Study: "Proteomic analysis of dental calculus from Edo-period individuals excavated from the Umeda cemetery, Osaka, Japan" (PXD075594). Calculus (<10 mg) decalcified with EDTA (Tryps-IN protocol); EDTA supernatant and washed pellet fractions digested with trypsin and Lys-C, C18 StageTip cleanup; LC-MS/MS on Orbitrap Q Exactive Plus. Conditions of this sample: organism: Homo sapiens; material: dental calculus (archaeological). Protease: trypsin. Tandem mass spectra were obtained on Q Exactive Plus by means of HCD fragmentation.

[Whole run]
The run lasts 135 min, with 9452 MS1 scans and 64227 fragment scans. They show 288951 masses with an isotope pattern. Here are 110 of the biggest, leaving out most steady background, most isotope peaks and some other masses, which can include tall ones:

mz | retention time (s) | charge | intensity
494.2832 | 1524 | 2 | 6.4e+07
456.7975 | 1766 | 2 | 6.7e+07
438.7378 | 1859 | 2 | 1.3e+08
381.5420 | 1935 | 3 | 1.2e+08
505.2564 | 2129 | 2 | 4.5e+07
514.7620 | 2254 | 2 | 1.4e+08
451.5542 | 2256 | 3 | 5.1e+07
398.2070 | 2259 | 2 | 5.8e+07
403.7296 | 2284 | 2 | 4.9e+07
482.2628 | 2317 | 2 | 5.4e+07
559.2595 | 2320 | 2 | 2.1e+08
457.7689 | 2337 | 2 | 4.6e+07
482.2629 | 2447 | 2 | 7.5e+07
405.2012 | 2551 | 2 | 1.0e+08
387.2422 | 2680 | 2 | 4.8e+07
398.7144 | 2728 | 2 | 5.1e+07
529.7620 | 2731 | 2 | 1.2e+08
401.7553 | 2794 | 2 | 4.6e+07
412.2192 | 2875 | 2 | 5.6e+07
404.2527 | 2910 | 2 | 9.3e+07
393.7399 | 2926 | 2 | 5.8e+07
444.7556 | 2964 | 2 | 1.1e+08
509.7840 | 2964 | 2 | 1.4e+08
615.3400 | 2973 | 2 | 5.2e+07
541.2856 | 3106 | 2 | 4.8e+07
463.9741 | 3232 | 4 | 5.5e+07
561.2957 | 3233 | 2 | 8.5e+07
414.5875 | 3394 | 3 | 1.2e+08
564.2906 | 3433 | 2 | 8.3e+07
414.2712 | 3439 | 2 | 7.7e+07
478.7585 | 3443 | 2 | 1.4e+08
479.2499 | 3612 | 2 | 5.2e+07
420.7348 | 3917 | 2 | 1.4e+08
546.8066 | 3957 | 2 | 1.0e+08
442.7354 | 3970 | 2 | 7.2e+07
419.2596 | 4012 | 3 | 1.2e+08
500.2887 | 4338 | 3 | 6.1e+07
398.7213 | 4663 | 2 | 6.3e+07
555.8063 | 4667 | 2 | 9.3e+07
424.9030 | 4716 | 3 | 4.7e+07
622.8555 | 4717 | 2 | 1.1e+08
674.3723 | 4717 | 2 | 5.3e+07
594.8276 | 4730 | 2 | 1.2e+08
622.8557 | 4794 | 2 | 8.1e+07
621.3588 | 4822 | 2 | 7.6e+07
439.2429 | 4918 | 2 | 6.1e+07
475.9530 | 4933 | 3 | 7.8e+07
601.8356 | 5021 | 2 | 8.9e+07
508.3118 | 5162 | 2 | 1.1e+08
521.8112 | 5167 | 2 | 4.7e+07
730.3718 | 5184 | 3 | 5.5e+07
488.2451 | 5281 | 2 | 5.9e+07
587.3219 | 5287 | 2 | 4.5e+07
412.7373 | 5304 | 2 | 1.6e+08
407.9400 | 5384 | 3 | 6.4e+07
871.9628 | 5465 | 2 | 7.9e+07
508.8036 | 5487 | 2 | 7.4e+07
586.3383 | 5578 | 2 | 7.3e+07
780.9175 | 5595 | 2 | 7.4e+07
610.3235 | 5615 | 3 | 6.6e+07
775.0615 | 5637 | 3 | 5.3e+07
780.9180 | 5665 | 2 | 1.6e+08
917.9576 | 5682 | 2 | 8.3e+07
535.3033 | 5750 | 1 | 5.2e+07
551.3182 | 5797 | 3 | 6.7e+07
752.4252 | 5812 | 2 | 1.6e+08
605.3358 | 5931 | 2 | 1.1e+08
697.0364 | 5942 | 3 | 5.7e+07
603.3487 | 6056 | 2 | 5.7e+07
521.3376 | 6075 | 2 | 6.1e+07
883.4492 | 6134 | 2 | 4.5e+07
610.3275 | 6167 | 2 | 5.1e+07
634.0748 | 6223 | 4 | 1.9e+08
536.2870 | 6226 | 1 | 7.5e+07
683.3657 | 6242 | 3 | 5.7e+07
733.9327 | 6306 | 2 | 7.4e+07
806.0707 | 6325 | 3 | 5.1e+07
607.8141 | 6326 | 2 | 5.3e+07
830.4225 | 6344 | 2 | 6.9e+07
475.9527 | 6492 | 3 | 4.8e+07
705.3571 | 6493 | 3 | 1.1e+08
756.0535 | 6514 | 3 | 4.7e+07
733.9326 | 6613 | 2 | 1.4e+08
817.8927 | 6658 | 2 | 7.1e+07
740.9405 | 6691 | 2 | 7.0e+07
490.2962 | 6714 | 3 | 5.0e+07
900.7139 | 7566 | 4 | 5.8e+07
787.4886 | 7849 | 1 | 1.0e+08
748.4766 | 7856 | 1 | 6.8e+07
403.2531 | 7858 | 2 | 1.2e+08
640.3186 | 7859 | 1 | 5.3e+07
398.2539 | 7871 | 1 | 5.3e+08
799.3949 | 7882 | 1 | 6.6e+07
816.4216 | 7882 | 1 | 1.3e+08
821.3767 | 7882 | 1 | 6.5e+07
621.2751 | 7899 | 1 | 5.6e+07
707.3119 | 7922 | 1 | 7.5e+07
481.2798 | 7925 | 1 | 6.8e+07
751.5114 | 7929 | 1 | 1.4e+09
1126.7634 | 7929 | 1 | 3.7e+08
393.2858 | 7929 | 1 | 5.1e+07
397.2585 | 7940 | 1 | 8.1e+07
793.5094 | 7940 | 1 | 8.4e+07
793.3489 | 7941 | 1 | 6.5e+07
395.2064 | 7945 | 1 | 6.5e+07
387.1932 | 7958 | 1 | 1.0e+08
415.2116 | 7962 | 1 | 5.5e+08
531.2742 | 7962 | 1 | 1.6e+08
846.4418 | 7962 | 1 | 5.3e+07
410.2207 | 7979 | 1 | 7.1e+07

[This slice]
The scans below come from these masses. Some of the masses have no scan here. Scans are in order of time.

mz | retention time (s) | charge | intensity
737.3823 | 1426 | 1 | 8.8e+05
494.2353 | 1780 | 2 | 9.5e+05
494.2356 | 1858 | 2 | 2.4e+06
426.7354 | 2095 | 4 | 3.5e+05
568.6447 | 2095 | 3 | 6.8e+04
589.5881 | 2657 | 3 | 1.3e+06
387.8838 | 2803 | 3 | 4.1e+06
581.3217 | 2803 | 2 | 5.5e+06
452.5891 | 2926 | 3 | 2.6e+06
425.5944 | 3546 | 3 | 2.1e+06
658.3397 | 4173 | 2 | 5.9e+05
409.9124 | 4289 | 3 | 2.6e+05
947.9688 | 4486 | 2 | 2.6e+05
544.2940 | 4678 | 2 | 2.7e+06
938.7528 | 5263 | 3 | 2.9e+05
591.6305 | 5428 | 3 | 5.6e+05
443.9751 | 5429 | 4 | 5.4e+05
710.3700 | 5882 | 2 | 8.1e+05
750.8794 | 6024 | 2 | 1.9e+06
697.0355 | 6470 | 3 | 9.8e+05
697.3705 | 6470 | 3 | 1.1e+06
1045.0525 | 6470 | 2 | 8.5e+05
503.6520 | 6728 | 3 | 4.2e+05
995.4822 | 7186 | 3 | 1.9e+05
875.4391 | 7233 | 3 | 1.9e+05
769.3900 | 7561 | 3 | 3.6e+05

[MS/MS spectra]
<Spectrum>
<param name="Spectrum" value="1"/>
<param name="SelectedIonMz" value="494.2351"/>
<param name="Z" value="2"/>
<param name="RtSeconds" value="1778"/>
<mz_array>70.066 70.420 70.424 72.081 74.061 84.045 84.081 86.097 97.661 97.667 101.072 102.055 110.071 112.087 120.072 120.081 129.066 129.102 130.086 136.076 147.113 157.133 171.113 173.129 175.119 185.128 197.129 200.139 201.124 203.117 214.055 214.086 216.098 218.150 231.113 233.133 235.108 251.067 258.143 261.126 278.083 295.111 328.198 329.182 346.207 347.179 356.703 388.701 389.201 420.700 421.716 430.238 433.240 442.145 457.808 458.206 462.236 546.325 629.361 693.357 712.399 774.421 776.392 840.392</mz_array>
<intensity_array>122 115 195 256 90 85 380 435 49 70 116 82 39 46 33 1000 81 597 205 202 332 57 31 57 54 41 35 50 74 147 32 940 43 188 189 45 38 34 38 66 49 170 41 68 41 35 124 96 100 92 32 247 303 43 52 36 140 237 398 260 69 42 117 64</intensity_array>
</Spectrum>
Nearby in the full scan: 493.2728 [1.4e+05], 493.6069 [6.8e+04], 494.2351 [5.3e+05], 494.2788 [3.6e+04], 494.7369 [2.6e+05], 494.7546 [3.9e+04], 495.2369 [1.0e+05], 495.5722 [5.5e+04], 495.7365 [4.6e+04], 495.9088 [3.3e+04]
Candidate: FM[Oxidation]M[Oxidation]LSQAK
Confidence in the match: 0.99
Annotated peaks:
  84.045 imm Q-NH3
  84.081 imm K-NH3
  86.097 imm L/I
  101.072 imm Q
  120.081 imm F
  129.102 y1-H2O
  130.086 y1-NH3
  147.113 y1
  200.139 y2-H2O
  201.124 y2-NH3
  218.150 y2
  231.113 b2-CH4SO
  295.111 b2
  328.198 y3-H2O
  329.182 y3-NH3
  346.207 y3
  347.179 y6++
  388.701 y7-CH4SO++
  420.700 y7++
  433.240 y4
  442.145 b3
  462.236 p-CH4SO++
  546.325 y5
  629.361 y6-CH4SO
  693.357 y6
  776.392 y7-CH4SO
  840.392 y7

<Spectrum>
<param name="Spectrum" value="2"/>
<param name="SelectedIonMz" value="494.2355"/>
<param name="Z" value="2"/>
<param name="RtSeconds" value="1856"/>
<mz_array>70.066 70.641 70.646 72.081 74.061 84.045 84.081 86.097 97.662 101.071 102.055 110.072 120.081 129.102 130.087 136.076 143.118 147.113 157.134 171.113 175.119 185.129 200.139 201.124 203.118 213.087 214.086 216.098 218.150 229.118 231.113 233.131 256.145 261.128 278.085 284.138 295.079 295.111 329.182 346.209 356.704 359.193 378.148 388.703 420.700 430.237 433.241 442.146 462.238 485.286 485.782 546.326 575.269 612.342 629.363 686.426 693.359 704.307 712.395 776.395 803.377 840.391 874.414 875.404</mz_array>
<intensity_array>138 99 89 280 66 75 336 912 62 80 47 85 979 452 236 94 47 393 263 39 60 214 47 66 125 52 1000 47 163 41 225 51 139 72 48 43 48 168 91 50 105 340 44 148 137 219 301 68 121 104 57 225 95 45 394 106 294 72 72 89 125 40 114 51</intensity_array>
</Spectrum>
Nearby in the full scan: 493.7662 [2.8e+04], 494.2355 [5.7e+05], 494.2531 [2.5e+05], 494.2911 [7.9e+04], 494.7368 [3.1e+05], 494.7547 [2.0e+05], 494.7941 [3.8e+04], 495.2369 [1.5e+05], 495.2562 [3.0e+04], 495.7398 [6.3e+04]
Same precursor as scan 1. Recurring here: scan 1's y1, y2, y3, y4, y5, y6, y7 and y7++.
Candidate: FM[Oxidation]M[Oxidation]LSQAK
Confidence in the match: 0.99
Annotated peaks:
  84.045 imm Q-NH3
  84.081 imm K-NH3
  86.097 imm L/I
  101.071 imm Q
  120.081 imm F
  129.102 y1-H2O
  130.087 y1-NH3
  147.113 y1
  200.139 y2-H2O
  201.124 y2-NH3
  218.150 y2
  231.113 b2-CH4SO
  295.111 b2
  329.182 y3-NH3
  346.209 y3
  378.148 b3-CH4SO
  388.703 y7-CH4SO++
  420.700 y7++
  433.241 y4
  442.146 b3
  462.238 p-CH4SO++
  546.326 y5
  629.363 y6-CH4SO
  693.359 y6
  776.395 y7-CH4SO
  840.391 y7

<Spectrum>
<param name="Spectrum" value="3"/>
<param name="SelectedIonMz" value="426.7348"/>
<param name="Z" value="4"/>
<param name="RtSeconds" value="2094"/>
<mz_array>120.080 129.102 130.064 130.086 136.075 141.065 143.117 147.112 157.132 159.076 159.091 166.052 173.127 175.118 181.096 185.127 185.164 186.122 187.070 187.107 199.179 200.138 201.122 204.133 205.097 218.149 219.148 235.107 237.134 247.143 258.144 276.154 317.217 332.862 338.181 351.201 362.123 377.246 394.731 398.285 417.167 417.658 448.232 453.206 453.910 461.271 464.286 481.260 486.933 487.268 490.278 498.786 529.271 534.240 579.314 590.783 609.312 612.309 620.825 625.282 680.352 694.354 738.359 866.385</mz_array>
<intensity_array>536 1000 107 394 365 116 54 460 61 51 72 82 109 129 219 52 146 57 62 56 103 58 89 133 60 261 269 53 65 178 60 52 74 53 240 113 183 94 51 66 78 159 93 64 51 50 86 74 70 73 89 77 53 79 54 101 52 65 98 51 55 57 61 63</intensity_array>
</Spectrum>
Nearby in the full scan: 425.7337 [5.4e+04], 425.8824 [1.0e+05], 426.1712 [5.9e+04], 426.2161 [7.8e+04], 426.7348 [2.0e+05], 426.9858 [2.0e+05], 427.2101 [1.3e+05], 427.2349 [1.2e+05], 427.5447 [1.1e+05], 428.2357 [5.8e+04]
Candidate: VGVLVEINAETDFVAK
Confidence in the match: 0.90
Annotated peaks:
  120.080 imm F
  129.102 a2
  130.086 y1-NH3
  147.112 y1
  200.138 y2-H2O
  201.122 y2-NH3
  218.149 y2
  317.217 y3
  464.286 y4
  579.314 y5
  680.352 y6

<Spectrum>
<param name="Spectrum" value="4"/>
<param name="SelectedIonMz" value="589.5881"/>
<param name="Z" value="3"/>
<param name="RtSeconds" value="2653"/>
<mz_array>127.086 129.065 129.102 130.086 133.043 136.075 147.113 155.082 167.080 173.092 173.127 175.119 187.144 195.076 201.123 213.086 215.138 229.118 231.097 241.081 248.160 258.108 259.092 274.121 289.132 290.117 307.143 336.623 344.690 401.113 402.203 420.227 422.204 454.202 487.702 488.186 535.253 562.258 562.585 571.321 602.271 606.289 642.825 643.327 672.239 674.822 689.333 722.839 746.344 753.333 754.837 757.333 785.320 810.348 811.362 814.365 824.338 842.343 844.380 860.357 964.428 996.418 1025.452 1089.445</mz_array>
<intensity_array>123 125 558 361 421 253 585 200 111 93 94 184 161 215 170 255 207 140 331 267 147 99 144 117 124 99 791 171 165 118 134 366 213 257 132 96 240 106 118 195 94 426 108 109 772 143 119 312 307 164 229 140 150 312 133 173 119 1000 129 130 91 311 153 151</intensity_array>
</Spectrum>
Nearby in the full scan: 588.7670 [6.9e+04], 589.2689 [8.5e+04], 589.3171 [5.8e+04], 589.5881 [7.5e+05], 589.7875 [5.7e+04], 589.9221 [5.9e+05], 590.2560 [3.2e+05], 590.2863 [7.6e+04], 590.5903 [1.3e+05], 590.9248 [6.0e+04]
Candidate: EEC[Carbamidomethyl]DRLGPGM[Oxidation]ADIC[Carbamidomethyl]K
Confidence in the match: 0.99
Annotated peaks:
  127.086 GP-CO internal
  129.102 y1-H2O
  130.086 y1-NH3
  133.043 imm C(cam)
  147.113 y1
  155.082 GP internal
  201.123 DI-CO internal
  229.118 DI internal
  231.097 a2
  241.081 b2-H2O
  259.092 b2
  274.121 IC[Carbamidomethyl] internal
  289.132 y2-H2O
  290.117 y2-NH3
  307.143 y2
  336.623 b5-H2O++
  401.113 b3-H2O
  420.227 y3
  422.204 y8-CH4SO++
  454.202 y8++
  535.253 y4
  606.289 y5
  642.825 y12-CH4SO++
  643.327 y12-CH4SO++ iso1
  672.239 b5-H2O
  674.822 y12++
  689.333 y6-CH4SO
  722.839 y13-CH4SO++
  746.344 y7-CH4SO
  753.333 y6
  754.837 y13++
  785.320 b6-H2O
  810.348 y7
  842.343 b7-H2O
  860.357 b7
  964.428 y9
  996.418 b9-H2O

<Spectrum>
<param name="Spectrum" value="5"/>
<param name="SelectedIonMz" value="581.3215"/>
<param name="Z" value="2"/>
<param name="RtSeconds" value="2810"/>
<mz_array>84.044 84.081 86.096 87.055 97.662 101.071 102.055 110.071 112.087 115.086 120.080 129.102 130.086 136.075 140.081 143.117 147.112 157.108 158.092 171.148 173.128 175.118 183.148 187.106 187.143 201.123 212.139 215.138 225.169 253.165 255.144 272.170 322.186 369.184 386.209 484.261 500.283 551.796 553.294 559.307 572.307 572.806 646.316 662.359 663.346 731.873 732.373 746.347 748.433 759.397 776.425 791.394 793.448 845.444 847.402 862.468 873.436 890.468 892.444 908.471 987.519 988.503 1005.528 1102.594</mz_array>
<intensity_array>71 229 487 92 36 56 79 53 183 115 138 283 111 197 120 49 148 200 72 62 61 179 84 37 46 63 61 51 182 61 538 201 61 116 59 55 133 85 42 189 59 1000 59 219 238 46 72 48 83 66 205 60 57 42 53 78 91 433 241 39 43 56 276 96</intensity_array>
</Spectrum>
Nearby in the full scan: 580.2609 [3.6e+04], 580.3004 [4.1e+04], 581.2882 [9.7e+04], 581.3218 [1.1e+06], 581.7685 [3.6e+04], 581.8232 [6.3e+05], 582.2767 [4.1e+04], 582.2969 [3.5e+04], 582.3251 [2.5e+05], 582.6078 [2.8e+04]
Candidate: RITEYLNPR
Confidence in the match: 0.99
Annotated peaks:
  84.044 imm E-H2O
  86.096 imm L/I
  87.055 imm N
  102.055 imm E
  112.087 imm R-NH3
  136.075 imm Y
  157.108 y1-H2O
  158.092 y1-NH3
  175.118 y1
  187.143 IT-CO internal
  215.138 IT internal
  253.165 b2-NH3
  255.144 y2-NH3
  272.170 y2
  369.184 y3-NH3
  386.209 y3
  500.283 b4
  572.307 p-H2O++
  572.806 p-NH3++
  646.316 b5-NH3
  662.359 y5
  663.346 b5
  748.433 a6
  759.397 b6-NH3
  776.425 b6
  791.394 y6
  862.468 a7
  873.436 b7-NH3
  890.468 b7
  892.444 y7
  987.519 b8
  988.503 y8-NH3
  1005.528 y8

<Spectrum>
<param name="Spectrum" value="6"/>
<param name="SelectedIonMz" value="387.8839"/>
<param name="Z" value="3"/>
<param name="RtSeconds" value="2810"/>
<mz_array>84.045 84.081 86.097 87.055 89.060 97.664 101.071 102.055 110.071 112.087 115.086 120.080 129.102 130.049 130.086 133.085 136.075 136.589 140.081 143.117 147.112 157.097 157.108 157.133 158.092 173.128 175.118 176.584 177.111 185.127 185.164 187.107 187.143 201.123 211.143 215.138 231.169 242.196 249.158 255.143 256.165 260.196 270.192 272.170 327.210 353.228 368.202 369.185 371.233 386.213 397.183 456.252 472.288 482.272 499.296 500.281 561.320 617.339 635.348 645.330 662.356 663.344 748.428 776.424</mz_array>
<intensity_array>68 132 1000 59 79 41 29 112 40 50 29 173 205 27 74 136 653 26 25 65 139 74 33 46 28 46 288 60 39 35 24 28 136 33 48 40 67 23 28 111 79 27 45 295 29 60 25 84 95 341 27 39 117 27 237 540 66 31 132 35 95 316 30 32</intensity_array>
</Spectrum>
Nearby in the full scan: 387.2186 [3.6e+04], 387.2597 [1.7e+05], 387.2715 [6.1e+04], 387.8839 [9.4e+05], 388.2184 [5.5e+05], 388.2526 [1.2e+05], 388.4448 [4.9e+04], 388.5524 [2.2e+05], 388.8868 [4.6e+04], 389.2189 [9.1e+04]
The same neutral mass as scan 5, in a different charge state and at about the same time. Shared peaks include that scan's b4, b5, b6, y1, y2, y3 and y5.
Candidate: RITEYLNPR
Confidence in the match: 0.99
Annotated peaks:
  84.045 imm E-H2O
  86.097 imm L/I
  87.055 imm N
  102.055 imm E
  112.087 imm R-NH3
  136.075 imm Y
  136.589 y2++
  157.108 y1-H2O
  158.092 y1-NH3
  175.118 y1
  187.143 IT-CO internal
  215.138 IT internal
  242.196 a2
  255.143 y2-NH3
  270.192 b2
  272.170 y2
  353.228 b3-H2O
  368.202 y3-H2O
  369.185 y3-NH3
  371.233 b3
  386.213 y3
  472.288 a4
  482.272 b4-H2O
  499.296 y4
  500.281 b4
  635.348 a5
  645.330 b5-H2O
  662.356 y5
  663.344 b5
  748.428 a6
  776.424 b6

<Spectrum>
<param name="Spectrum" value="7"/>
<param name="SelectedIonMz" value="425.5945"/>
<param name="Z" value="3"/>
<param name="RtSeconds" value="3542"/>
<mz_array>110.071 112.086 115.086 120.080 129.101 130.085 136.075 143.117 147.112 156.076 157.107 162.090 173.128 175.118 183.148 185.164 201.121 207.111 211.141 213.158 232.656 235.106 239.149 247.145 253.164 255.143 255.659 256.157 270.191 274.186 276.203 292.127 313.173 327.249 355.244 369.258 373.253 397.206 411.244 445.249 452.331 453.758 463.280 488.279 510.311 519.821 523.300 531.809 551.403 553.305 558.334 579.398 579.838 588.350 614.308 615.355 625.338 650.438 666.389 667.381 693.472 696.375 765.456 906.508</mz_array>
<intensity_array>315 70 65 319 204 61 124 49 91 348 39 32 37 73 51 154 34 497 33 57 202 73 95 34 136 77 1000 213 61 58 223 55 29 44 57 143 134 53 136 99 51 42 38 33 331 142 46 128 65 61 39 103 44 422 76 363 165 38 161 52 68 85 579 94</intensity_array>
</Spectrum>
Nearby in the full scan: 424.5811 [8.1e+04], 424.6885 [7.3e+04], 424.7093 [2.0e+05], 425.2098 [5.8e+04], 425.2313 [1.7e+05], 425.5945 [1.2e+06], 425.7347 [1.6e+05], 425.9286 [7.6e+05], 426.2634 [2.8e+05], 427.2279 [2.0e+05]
Candidate: VLRPLADVRVH
Confidence in the match: 0.99
Annotated peaks:
  110.071 imm H
  112.086 imm R-NH3
  156.076 y1
  183.148 PL-CO internal
  185.164 a2
  211.141 PL internal
  213.158 b2
  247.145 y4-NH3++
  255.143 y2
  255.659 y4++
  270.191 LR internal
  313.173 y5++
  355.244 VRV internal
  369.258 b3
  397.206 PLAD internal
  411.244 y3
  445.249 y8-NH3++
  453.758 y8++
  510.311 y4
  523.300 y9-NH3++
  531.809 y9++
  551.403 a5
  579.398 b5
  579.838 y10-NH3++
  588.350 y10++
  625.338 y5
  696.375 y6
  765.456 b7
  906.508 y8

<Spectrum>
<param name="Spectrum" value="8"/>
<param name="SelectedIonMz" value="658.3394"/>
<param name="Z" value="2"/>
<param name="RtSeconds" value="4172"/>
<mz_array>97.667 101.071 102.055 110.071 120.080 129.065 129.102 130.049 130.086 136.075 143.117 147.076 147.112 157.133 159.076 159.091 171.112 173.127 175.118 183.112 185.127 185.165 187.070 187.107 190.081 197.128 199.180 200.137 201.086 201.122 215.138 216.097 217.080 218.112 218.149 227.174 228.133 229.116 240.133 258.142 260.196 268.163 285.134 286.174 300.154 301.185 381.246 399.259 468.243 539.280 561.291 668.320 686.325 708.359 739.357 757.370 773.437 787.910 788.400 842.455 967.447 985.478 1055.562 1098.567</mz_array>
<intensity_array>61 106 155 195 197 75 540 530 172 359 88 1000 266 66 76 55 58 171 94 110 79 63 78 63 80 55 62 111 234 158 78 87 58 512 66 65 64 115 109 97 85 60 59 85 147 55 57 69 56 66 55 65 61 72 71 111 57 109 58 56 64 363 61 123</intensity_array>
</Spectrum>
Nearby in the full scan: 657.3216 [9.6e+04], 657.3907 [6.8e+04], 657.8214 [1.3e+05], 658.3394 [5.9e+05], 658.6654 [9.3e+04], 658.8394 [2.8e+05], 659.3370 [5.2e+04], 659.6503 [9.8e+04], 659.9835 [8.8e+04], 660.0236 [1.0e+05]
Candidate: EKVEAEALDIAQ
Confidence in the match: 0.98
Annotated peaks:
  101.071 imm Q
  102.055 a1
  129.065 y1-H2O
  130.049 y1-NH3
  147.076 y1
  157.133 AL-CO internal
  185.127 AL internal
  201.086 y2-NH3
  201.122 VE-CO internal
  218.112 y2
  229.116 VE internal
  240.133 b2-H2O
  258.142 b2
  300.154 VEA internal
  468.243 b4-H2O
  539.280 b5-H2O
  668.320 b6-H2O
  686.325 b6
  739.357 b7-H2O
  757.370 b7
  985.478 b9
  1098.567 b10

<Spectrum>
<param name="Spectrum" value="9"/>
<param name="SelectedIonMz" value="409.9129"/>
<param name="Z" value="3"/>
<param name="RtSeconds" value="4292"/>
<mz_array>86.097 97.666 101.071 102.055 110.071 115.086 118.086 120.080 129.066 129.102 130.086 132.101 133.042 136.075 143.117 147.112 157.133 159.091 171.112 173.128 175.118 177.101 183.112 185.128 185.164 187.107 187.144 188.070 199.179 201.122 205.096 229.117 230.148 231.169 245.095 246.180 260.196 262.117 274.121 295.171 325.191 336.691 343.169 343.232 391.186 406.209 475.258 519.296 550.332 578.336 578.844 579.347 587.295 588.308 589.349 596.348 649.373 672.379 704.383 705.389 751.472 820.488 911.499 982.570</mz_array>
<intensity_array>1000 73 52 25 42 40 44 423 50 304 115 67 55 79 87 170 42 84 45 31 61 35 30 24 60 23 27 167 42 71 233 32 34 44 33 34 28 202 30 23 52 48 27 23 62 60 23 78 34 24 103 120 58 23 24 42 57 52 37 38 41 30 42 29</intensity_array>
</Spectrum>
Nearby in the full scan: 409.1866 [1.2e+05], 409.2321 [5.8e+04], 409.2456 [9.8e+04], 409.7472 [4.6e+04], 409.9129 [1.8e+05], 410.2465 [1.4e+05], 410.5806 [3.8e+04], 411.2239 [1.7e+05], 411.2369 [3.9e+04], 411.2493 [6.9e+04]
Candidate: AGLRPTILC[Carbamidomethyl]VK
Confidence in the match: 0.99
Annotated peaks:
  86.097 imm L/I
  101.071 a2
  129.066 b2
  129.102 y1-H2O
  130.086 y1-NH3
  133.042 imm C(cam)
  147.112 y1
  246.180 y2
  406.209 y3
  519.296 y4
  550.332 y9++
  578.336 b6-H2O
  578.844 y10++
  579.347 y10++ iso1
  596.348 b6

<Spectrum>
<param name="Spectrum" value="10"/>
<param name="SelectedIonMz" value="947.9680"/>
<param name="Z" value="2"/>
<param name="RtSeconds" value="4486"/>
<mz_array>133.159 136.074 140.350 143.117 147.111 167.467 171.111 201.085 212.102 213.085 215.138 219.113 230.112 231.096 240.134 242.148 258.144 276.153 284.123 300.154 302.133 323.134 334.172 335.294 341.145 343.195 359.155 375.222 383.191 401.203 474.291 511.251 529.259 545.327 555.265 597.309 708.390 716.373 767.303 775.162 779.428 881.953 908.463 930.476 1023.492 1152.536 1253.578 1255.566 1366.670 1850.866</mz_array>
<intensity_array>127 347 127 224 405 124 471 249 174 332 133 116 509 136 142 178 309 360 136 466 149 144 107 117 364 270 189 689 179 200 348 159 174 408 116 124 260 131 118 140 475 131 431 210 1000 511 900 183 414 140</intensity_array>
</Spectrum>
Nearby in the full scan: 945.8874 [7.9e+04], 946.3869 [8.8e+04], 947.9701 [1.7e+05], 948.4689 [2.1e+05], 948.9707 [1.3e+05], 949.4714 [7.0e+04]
Candidate: VAETQLTEDEAYAVVEK
Confidence in the match: 0.99
Annotated peaks:
  136.074 imm Y
  143.117 a2
  147.111 y1
  171.111 b2
  201.085 AE internal
  212.102 TQ-H2O internal
  213.085 ET-H2O internal
  215.138 LT internal
  230.112 TQ internal
  231.096 ET internal
  242.148 QL internal
  258.144 y2-H2O
  276.153 y2
  284.123 AET-H2O internal
  300.154 b3
  302.133 AET internal
  334.172 YAV internal
  341.145 ETQ-H2O internal
  343.195 TQL internal
  359.155 ETQ internal
  375.222 y3
  383.191 b4-H2O
  401.203 b4
  474.291 y4
  511.251 b5-H2O
  529.259 b5
  545.327 y5
  708.390 y6
  779.428 y7
  908.463 y8
  1023.492 y9
  1152.536 y10
  1253.578 y11
  1366.670 y12

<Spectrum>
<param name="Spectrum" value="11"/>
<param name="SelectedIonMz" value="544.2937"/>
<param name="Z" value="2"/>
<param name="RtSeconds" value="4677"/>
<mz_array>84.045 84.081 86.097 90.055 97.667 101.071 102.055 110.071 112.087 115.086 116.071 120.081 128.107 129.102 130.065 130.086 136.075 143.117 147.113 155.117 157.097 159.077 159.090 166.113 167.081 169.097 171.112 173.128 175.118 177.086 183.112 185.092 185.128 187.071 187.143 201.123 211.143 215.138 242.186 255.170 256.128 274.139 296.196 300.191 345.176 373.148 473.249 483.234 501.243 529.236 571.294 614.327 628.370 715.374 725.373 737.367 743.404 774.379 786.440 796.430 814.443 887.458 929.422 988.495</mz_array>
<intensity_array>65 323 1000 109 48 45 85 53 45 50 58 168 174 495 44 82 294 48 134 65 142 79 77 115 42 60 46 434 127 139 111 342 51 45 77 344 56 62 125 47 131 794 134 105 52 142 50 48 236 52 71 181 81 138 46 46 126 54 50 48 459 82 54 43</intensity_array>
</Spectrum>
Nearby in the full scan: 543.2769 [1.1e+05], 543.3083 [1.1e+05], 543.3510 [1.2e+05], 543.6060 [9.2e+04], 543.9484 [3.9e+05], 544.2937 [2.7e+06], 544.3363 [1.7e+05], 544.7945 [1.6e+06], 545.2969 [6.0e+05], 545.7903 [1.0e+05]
Candidate: VTLKWDAPSA
Confidence in the match: 0.99
Annotated peaks:
  84.081 imm K-NH3
  86.097 imm L/I
  90.055 y1
  157.097 PS-CO internal
  159.077 y2-H2O
  159.090 imm W
  167.081 PS-H2O internal
  169.097 AP internal
  173.128 a2
  177.086 y2
  183.112 b2-H2O
  185.092 PS internal
  187.071 DA internal
  187.143 TL-CO internal
  201.123 b2
  215.138 TL internal
  242.186 LK internal
  256.128 y3-H2O
  274.139 y3
  296.196 b3-H2O
  345.176 y4
  373.148 WDA internal
  501.243 KWDA internal
  743.404 b6
  774.379 y7
  796.430 b7-H2O
  814.443 b7
  887.458 y8
  988.495 y9

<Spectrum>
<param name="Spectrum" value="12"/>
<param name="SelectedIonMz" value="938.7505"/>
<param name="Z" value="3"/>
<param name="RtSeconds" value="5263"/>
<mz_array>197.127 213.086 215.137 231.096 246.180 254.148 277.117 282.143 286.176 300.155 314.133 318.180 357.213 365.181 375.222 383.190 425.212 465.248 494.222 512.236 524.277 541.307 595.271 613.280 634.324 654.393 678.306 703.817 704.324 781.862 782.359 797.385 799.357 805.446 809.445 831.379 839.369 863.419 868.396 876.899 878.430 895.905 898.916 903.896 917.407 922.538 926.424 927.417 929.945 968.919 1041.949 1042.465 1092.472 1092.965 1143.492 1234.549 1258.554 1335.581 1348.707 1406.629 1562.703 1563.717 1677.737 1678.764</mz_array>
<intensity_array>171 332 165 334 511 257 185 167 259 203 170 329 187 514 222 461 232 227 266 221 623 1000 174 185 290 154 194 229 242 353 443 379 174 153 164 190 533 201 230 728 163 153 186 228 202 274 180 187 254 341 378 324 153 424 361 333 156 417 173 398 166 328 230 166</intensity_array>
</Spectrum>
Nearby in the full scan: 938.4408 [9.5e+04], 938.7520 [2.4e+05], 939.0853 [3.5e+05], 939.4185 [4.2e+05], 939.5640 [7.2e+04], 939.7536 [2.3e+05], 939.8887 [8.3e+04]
Candidate: EGLTETTFEEDGVATGNHEYC[Carbamidomethyl]VEVK
Confidence in the match: 0.99
Annotated peaks:
  246.180 y2
  282.143 b3-H2O
  300.155 b3
  357.213 y3-H2O
  375.222 y3
  383.190 b4-H2O
  512.236 b5-H2O
  613.280 b6-H2O
  634.324 y5
  703.817 y12++
  704.324 y12++ iso1
  781.862 y14++
  782.359 y14++ iso1
  797.385 y6
  839.369 y15++
  903.896 y16++
  926.424 y7
  1041.949 y18++
  1092.472 y19++
  1234.549 y10
  1335.581 y11
  1406.629 y12
  1562.703 y14
  1677.737 y15

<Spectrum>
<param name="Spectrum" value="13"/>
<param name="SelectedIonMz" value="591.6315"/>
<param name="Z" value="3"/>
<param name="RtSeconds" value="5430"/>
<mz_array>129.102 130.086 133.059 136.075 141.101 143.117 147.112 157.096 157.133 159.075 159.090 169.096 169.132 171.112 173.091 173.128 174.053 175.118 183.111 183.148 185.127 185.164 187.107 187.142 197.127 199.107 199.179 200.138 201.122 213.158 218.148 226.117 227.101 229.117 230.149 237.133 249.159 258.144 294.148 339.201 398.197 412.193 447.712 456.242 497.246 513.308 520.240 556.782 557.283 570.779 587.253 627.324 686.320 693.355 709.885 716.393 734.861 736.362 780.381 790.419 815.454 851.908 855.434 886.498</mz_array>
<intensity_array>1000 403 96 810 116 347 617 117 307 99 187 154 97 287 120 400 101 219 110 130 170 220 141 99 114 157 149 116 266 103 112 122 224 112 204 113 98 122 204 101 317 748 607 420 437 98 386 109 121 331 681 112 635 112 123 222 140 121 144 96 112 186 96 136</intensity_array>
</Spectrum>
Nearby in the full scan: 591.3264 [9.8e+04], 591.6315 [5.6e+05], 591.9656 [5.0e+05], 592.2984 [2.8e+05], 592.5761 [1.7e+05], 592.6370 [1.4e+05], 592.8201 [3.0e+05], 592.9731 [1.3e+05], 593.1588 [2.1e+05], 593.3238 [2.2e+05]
Candidate: ERWDVHAVFLPEM[Oxidation]K
Confidence in the match: 0.99
Annotated peaks:
  129.102 y1-H2O
  130.086 y1-NH3
  147.112 y1
  159.090 imm W
  230.149 y2-CH4SO
  294.148 y2
  412.193 b6++
  447.712 b7++
  456.242 y4-CH4SO
  497.246 b8++
  520.240 y4
  557.283 RWDV internal
  570.779 b9++
  587.253 b4
  627.324 b10++
  686.320 b5
  716.393 y6-CH4SO
  886.498 y8-CH4SO

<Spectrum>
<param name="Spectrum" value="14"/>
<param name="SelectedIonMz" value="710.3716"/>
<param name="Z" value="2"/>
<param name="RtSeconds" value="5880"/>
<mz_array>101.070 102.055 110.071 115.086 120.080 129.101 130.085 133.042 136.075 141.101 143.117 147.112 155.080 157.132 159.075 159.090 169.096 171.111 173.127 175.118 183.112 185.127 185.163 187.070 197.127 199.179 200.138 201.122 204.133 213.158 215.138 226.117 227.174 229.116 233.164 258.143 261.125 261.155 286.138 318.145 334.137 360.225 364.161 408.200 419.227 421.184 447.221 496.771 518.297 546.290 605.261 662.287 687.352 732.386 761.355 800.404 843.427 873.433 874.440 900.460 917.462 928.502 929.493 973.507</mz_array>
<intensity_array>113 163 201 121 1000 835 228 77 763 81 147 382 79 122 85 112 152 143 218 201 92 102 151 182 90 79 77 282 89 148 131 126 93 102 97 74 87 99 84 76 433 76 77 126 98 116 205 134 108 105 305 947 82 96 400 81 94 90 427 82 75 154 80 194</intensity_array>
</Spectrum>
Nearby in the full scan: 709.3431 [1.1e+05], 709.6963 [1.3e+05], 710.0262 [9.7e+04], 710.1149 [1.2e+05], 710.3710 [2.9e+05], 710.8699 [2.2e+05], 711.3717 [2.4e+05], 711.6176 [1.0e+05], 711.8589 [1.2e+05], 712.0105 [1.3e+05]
Candidate: GEFLVLVGPSGC[Carbamidomethyl]GK
Confidence in the match: 0.99
Annotated peaks:
  102.055 imm E
  120.080 imm F
  129.101 y1-H2O
  130.085 y1-NH3
  133.042 imm C(cam)
  147.112 y1
  155.080 GP internal
  159.075 a2
  185.163 LV-CO internal
  187.070 b2
  204.133 y2
  213.158 LV internal
  233.164 FL-CO internal
  261.155 FL internal
  334.137 b3
  360.225 FLV internal
  364.161 y3
  419.227 a4
  421.184 y4
  447.221 b4
  518.297 a5
  546.290 b5
  605.261 y6
  662.287 y7
  761.355 y8
  874.440 y9
  973.507 y10

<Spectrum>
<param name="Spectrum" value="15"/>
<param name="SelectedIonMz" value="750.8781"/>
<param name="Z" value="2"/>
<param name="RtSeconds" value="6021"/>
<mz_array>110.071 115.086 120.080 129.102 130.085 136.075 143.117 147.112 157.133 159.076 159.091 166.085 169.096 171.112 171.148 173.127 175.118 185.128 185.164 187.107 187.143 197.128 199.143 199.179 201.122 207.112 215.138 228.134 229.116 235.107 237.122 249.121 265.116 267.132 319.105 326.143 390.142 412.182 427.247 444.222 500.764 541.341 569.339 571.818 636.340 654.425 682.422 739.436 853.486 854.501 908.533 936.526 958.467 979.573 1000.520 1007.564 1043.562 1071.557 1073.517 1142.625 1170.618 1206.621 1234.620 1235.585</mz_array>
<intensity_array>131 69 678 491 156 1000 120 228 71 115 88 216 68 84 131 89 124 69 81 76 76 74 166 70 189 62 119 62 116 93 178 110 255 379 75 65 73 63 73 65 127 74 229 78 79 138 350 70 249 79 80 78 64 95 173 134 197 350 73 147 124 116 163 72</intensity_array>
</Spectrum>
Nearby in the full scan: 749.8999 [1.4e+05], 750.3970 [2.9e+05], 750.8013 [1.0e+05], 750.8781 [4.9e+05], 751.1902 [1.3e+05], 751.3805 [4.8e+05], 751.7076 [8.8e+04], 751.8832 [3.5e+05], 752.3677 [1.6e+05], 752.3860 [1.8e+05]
Candidate: ADRLLIGGGM[Oxidation]AYTF
Confidence in the match: 0.99
Annotated peaks:
  120.080 imm F
  136.075 imm Y
  143.117 IG-CO internal
  159.076 a2
  166.085 y1
  171.112 IG internal
  207.112 AY-CO internal
  228.134 IGG internal
  235.107 AY internal
  237.122 YT-CO internal
  249.121 y2-H2O
  265.116 YT internal
  267.132 y2
  319.105 GGGM[Oxidation] internal
  326.143 b3-NH3
  412.182 y3-H2O
  427.247 b9++
  500.764 b10++
  541.341 a5
  569.339 b5
  654.425 a6
  682.422 b6
  739.436 b7
  853.486 b9
  936.526 b10-CH4SO
  1000.520 b10
  1007.564 b11-CH4SO
  1043.562 a11
  1071.557 b11
  1170.618 b12-CH4SO
  1206.621 a12
  1234.620 b12

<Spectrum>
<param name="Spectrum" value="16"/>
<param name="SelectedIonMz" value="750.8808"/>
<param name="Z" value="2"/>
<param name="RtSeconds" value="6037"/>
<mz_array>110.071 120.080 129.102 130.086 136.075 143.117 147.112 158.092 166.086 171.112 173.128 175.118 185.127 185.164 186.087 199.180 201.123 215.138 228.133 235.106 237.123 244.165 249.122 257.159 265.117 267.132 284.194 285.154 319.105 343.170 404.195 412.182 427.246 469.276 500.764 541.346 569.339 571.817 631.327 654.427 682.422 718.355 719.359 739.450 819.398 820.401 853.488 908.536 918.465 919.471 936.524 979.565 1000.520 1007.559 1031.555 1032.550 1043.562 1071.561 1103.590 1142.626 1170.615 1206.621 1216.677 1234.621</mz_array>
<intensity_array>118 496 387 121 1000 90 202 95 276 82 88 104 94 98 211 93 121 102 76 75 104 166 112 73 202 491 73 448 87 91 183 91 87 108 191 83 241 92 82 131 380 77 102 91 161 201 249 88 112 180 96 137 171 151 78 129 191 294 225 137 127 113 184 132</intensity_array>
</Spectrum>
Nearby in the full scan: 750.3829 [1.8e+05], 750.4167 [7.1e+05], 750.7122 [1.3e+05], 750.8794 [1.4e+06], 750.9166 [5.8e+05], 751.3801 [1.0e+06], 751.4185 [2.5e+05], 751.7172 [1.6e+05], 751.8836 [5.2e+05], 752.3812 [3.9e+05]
The same precursor as scan 15 and at about the same time. Recurring here: that scan's b9, b9++, b10, b10++, b11, b12, y1 and y2.
Candidate: ADRLLIGGGM[Oxidation]AYTF
Confidence in the match: 0.99
Annotated peaks:
  120.080 imm F
  136.075 imm Y
  143.117 IG-CO internal
  166.086 y1
  171.112 IG internal
  228.133 IGG internal
  235.106 AY internal
  237.123 YT-CO internal
  249.122 y2-H2O
  265.117 YT internal
  267.132 y2
  284.194 LIG internal
  285.154 IGGG internal
  319.105 GGGM[Oxidation] internal
  343.170 b3
  412.182 y3-H2O
  427.246 b9++
  500.764 b10++
  541.346 a5
  569.339 b5
  654.427 a6
  682.422 b6
  739.450 b7
  853.488 b9
  936.524 b10-CH4SO
  1000.520 b10
  1007.559 b11-CH4SO
  1043.562 a11
  1071.561 b11
  1170.615 b12-CH4SO
  1206.621 a12
  1234.621 b12

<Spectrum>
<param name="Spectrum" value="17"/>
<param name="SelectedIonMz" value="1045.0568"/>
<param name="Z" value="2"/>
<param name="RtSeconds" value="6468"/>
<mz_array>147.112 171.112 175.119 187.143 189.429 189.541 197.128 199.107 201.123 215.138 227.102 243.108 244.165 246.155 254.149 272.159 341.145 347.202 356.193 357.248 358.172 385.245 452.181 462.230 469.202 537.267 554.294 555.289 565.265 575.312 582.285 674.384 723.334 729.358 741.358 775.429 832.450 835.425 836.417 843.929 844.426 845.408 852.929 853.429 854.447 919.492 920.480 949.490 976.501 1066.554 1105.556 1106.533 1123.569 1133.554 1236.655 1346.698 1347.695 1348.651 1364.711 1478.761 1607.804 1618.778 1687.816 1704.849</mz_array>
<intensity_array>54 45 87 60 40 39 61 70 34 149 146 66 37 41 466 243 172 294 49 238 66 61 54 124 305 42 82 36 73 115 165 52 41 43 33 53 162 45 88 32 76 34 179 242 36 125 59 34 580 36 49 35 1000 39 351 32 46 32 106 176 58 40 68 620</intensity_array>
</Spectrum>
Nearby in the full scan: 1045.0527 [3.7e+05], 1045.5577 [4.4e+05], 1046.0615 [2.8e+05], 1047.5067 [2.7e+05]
Candidate: ITGLPENQIFGSGTVLDTAR
Confidence in the match: 0.90
Annotated peaks:
  171.112 GL internal
  175.119 y1
  187.143 a2
  197.128 b2-H2O
  199.107 PE-CO internal
  201.123 TV internal
  215.138 b2
  227.102 PE internal
  243.108 NQ internal
  244.165 a3
  246.155 y2
  254.149 b3-H2O
  272.159 b3
  341.145 PEN internal
  347.202 y3
  356.193 NQI internal
  357.248 a4
  385.245 b4
  462.230 y4
  469.202 PENQ internal
  575.312 y5
  582.285 PENQI internal
  674.384 y6
  729.358 PENQIF internal
  775.429 y7
  832.450 y8
  835.425 b8-H2O
  836.417 b8-NH3
  843.929 y16-H2O++
  852.929 y16++
  853.429 y16++ iso1
  949.490 b9-NH3
  976.501 y10
  1105.556 y11-H2O
  1123.569 y11
  1236.655 y12
  1346.698 y13-H2O
  1347.695 y13-NH3
  1364.711 y13
  1478.761 y14
  1607.804 y15
  1687.816 y16-NH3
  1704.849 y16

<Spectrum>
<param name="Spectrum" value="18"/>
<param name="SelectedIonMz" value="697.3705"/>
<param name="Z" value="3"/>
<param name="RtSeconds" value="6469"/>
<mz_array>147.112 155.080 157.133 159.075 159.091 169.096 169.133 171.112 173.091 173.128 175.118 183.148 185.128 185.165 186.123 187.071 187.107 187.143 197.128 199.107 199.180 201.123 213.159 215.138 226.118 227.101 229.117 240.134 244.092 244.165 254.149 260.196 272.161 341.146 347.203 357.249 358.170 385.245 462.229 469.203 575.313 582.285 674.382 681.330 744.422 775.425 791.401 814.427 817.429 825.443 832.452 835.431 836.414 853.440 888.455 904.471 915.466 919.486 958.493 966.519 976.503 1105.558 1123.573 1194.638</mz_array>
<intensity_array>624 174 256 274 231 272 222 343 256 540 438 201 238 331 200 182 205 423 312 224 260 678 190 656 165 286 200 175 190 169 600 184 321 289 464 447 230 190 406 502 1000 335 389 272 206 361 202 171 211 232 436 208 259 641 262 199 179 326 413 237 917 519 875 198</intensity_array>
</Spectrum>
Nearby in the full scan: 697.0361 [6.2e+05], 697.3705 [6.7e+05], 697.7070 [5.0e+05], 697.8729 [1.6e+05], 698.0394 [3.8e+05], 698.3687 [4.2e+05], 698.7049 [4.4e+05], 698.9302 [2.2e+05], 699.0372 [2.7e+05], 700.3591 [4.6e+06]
Candidate: ITGLPENQIFGSGTVLDTAR via the M+1 peak
Confidence in the match: 0.99
Annotated peaks:
  155.080 TA-H2O internal
  159.075 TG internal
  171.112 GL internal
  173.091 TA internal
  173.128 TV-CO internal
  175.118 y1
  185.165 VL-CO internal
  187.143 a2
  197.128 b2-H2O
  199.107 PE-CO internal
  201.123 TV internal
  213.159 VL internal
  215.138 b2
  227.101 PE internal
  229.117 LD internal
  244.092 EN internal
  244.165 a3
  254.149 b3-H2O
  272.161 b3
  341.146 PEN internal
  347.203 y3
  357.249 a4
  385.245 b4
  462.229 y4
  469.203 PENQ internal
  575.313 y5
  582.285 PENQI internal
  674.382 y6
  775.425 y7
  825.443 a8
  832.452 y8
  835.431 b8-H2O
  836.414 b8-NH3
  853.440 b8
  919.486 y9
  958.493 y10-H2O
  966.519 b9
  976.503 y10
  1105.558 y11-H2O
  1123.573 y11

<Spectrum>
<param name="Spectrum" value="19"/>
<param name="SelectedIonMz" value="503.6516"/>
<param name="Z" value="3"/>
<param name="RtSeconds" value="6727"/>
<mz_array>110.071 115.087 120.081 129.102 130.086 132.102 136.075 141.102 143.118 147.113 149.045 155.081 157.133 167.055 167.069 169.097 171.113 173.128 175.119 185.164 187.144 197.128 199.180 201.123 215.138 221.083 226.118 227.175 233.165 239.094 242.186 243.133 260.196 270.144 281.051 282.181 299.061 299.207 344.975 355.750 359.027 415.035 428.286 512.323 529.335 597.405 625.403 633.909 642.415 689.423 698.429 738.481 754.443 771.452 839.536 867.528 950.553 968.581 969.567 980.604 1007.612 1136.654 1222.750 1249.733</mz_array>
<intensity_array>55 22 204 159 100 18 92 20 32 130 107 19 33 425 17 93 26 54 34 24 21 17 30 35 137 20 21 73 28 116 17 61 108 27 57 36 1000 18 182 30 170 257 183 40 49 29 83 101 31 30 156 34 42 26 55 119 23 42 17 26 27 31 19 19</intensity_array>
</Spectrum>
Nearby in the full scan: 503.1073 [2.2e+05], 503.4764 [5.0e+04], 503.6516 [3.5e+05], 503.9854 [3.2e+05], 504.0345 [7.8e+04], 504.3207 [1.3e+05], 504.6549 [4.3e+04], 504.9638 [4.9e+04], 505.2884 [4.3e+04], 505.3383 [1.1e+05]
Candidate: IELRLLEITPALK
Confidence in the match: 0.99
Annotated peaks:
  129.102 y1-H2O
  130.086 y1-NH3
  147.113 y1
  215.138 a2
  242.186 y2-H2O
  243.133 b2
  260.196 y2
  270.144 TPA internal
  282.181 PAL internal
  428.286 y4
  512.323 b4
  529.335 y5
  597.405 a5
  625.403 b5
  633.909 y11++
  642.415 y6
  689.423 y12-H2O++
  698.429 y12++
  738.481 b6
  754.443 y7-NH3
  771.452 y7
  839.536 a7
  867.528 b7
  980.604 b8
  1249.733 b11

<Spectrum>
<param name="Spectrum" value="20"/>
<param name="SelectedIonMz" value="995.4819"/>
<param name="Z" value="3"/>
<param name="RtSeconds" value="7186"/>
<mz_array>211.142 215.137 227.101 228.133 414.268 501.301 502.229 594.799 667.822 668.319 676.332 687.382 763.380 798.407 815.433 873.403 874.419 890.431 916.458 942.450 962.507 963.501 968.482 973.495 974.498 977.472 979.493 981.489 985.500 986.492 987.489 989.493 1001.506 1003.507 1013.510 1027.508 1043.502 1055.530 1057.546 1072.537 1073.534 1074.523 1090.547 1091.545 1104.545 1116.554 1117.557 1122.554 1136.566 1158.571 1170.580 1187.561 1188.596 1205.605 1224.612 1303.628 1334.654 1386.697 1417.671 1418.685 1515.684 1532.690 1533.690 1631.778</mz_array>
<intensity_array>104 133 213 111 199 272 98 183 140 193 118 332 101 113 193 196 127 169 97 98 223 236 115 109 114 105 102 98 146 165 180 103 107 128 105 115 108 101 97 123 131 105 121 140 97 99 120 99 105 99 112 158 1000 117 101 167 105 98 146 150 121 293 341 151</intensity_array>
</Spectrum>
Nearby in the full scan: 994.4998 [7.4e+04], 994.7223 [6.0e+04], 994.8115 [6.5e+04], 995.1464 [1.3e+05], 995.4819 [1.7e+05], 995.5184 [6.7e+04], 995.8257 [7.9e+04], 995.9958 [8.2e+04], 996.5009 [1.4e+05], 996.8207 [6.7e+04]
Candidate: QGGKSDIGFLSNFVDNDPEFQWSGPIK via the M+2 peak
Confidence in the match: 0.99
Annotated peaks:
  211.142 PI internal
  227.101 PE internal
  414.268 y4
  501.301 y5
  502.229 PEFQ internal
  594.799 y10++
  667.822 b13-NH3++
  668.319 b13-NH3++ iso1
  676.332 b13++
  687.382 y6
  798.407 y7-NH3
  815.433 y7
  873.403 b9-NH3
  890.431 b9
  962.507 y8
  985.500 b10-H2O
  986.492 b10-NH3
  987.489 b10-NH3 iso1
  1003.507 b10
  1072.537 b11-H2O
  1073.534 b11-NH3
  1074.523 y9-NH3
  1090.547 b11
  1091.545 y9
  1170.580 y10-H2O
  1187.561 b12-NH3
  1188.596 y10
  1205.605 y21++
  1303.628 y11
  1334.654 b13-NH3
  1417.671 y12
  1418.685 b26++
  1515.684 y13-NH3
  1532.690 y13
  1533.690 y13 iso1
  1631.778 y14

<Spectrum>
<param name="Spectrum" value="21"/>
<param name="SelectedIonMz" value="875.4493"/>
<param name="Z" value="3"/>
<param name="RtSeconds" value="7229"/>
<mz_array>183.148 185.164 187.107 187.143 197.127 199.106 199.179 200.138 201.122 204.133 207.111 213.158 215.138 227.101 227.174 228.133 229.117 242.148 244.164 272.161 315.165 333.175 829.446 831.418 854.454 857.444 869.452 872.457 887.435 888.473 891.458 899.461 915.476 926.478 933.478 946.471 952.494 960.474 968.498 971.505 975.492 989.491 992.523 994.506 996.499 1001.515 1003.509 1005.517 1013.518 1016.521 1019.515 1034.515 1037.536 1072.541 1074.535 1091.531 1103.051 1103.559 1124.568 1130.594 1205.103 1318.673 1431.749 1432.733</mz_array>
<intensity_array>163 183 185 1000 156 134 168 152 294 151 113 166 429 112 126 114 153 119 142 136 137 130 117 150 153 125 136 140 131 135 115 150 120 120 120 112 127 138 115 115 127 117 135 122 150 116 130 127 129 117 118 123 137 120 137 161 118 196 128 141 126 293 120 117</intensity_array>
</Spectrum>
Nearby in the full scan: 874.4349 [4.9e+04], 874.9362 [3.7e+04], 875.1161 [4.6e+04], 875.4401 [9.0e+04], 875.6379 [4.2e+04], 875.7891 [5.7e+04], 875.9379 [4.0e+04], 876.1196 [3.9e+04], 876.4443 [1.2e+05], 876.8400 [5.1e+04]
Candidate: EIIELSTQ[Deamidated]AQALGTVADGPNPATAAGK
Confidence in the match: 0.30
Other possibilities: EIIELSTQAQALGTVADGPN[Deamidated]PATAAGK 0.15; EIIELSTQAQ[Deamidated]ALGTVADGPNPATAAGK 0.05; something unlisted 0.50
Annotated peaks (top candidate):
  187.107 y2-NH3
  204.133 y2
  215.138 a2
  869.452 p-H2O+++
  915.476 b8
  968.498 b9-H2O

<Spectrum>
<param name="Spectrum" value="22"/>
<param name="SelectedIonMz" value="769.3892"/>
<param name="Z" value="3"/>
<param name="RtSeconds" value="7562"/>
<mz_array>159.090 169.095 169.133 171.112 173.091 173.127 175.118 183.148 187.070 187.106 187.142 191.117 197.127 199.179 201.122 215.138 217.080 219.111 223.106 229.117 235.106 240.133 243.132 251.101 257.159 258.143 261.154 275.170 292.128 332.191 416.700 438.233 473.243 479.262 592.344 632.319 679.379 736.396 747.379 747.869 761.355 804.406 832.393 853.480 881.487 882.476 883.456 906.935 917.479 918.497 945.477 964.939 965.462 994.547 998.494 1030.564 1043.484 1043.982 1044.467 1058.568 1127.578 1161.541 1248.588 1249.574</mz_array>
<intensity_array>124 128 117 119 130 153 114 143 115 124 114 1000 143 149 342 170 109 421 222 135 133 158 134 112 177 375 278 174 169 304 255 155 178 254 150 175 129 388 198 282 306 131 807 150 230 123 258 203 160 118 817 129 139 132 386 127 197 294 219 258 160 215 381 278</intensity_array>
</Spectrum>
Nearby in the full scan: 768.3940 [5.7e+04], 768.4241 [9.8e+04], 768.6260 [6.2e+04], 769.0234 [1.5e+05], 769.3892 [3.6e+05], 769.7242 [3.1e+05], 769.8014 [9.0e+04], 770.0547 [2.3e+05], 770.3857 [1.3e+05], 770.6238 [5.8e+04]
Candidate: ARM[Oxidation]SGIEALLSYDFGSLFANK
Confidence in the match: 0.99
Annotated peaks:
  171.112 GI internal
  173.127 LS-CO internal
  191.117 FA-CO internal
  201.122 LS internal
  215.138 IE-CO internal
  219.111 FA internal
  223.106 SY-CO internal
  240.133 y4++
  243.132 IE internal
  251.101 SY internal
  258.143 SGI internal
  261.154 y2
  292.128 FGS internal
  332.191 y3
  416.700 b8++
  473.243 b9++
  479.262 y4
  592.344 y5
  632.319 b6
  679.379 y6
  736.396 y7
  761.355 b7
  832.393 b8
  883.456 y8
  917.479 a9
  945.477 b9
  998.494 y9
  1030.564 a10
  1058.568 b10
  1127.578 b11-H2O
  1161.541 y10
  1248.588 y11

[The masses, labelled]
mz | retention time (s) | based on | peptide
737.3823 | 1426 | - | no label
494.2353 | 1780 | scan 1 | FM[Oxidation]M[Oxidation]LSQAK
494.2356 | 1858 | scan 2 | FM[Oxidation]M[Oxidation]LSQAK
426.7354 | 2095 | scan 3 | VGVLVEINAETDFVAK
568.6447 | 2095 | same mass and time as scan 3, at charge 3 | VGVLVEINAETDFVAK
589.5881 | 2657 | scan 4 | EEC[Carbamidomethyl]DRLGPGM[Oxidation]ADIC[Carbamidomethyl]K
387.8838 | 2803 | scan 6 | RITEYLNPR
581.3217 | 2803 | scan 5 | RITEYLNPR
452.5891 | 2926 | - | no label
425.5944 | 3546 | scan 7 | VLRPLADVRVH
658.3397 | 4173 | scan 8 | EKVEAEALDIAQ
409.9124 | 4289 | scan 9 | AGLRPTILC[Carbamidomethyl]VK
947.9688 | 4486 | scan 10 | VAETQLTEDEAYAVVEK
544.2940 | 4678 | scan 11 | VTLKWDAPSA
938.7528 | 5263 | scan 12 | EGLTETTFEEDGVATGNHEYC[Carbamidomethyl]VEVK
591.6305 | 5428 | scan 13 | ERWDVHAVFLPEM[Oxidation]K
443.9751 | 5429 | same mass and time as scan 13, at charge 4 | ERWDVHAVFLPEM[Oxidation]K
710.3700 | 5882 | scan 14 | GEFLVLVGPSGC[Carbamidomethyl]GK
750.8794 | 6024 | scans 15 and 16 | ADRLLIGGGM[Oxidation]AYTF
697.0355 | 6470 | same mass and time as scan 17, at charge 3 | ITGLPENQIFGSGTVLDTAR
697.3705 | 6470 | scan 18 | ITGLPENQIFGSGTVLDTAR via the M+1 peak
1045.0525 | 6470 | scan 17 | ITGLPENQIFGSGTVLDTAR
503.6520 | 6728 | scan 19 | IELRLLEITPALK
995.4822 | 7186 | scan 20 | QGGKSDIGFLSNFVDNDPEFQWSGPIK via the M+2 peak
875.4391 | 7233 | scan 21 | EIIELSTQ[Deamidated]AQALGTVADGPNPATAAGK (only a guess)
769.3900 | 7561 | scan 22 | ARM[Oxidation]SGIEALLSYDFGSLFANK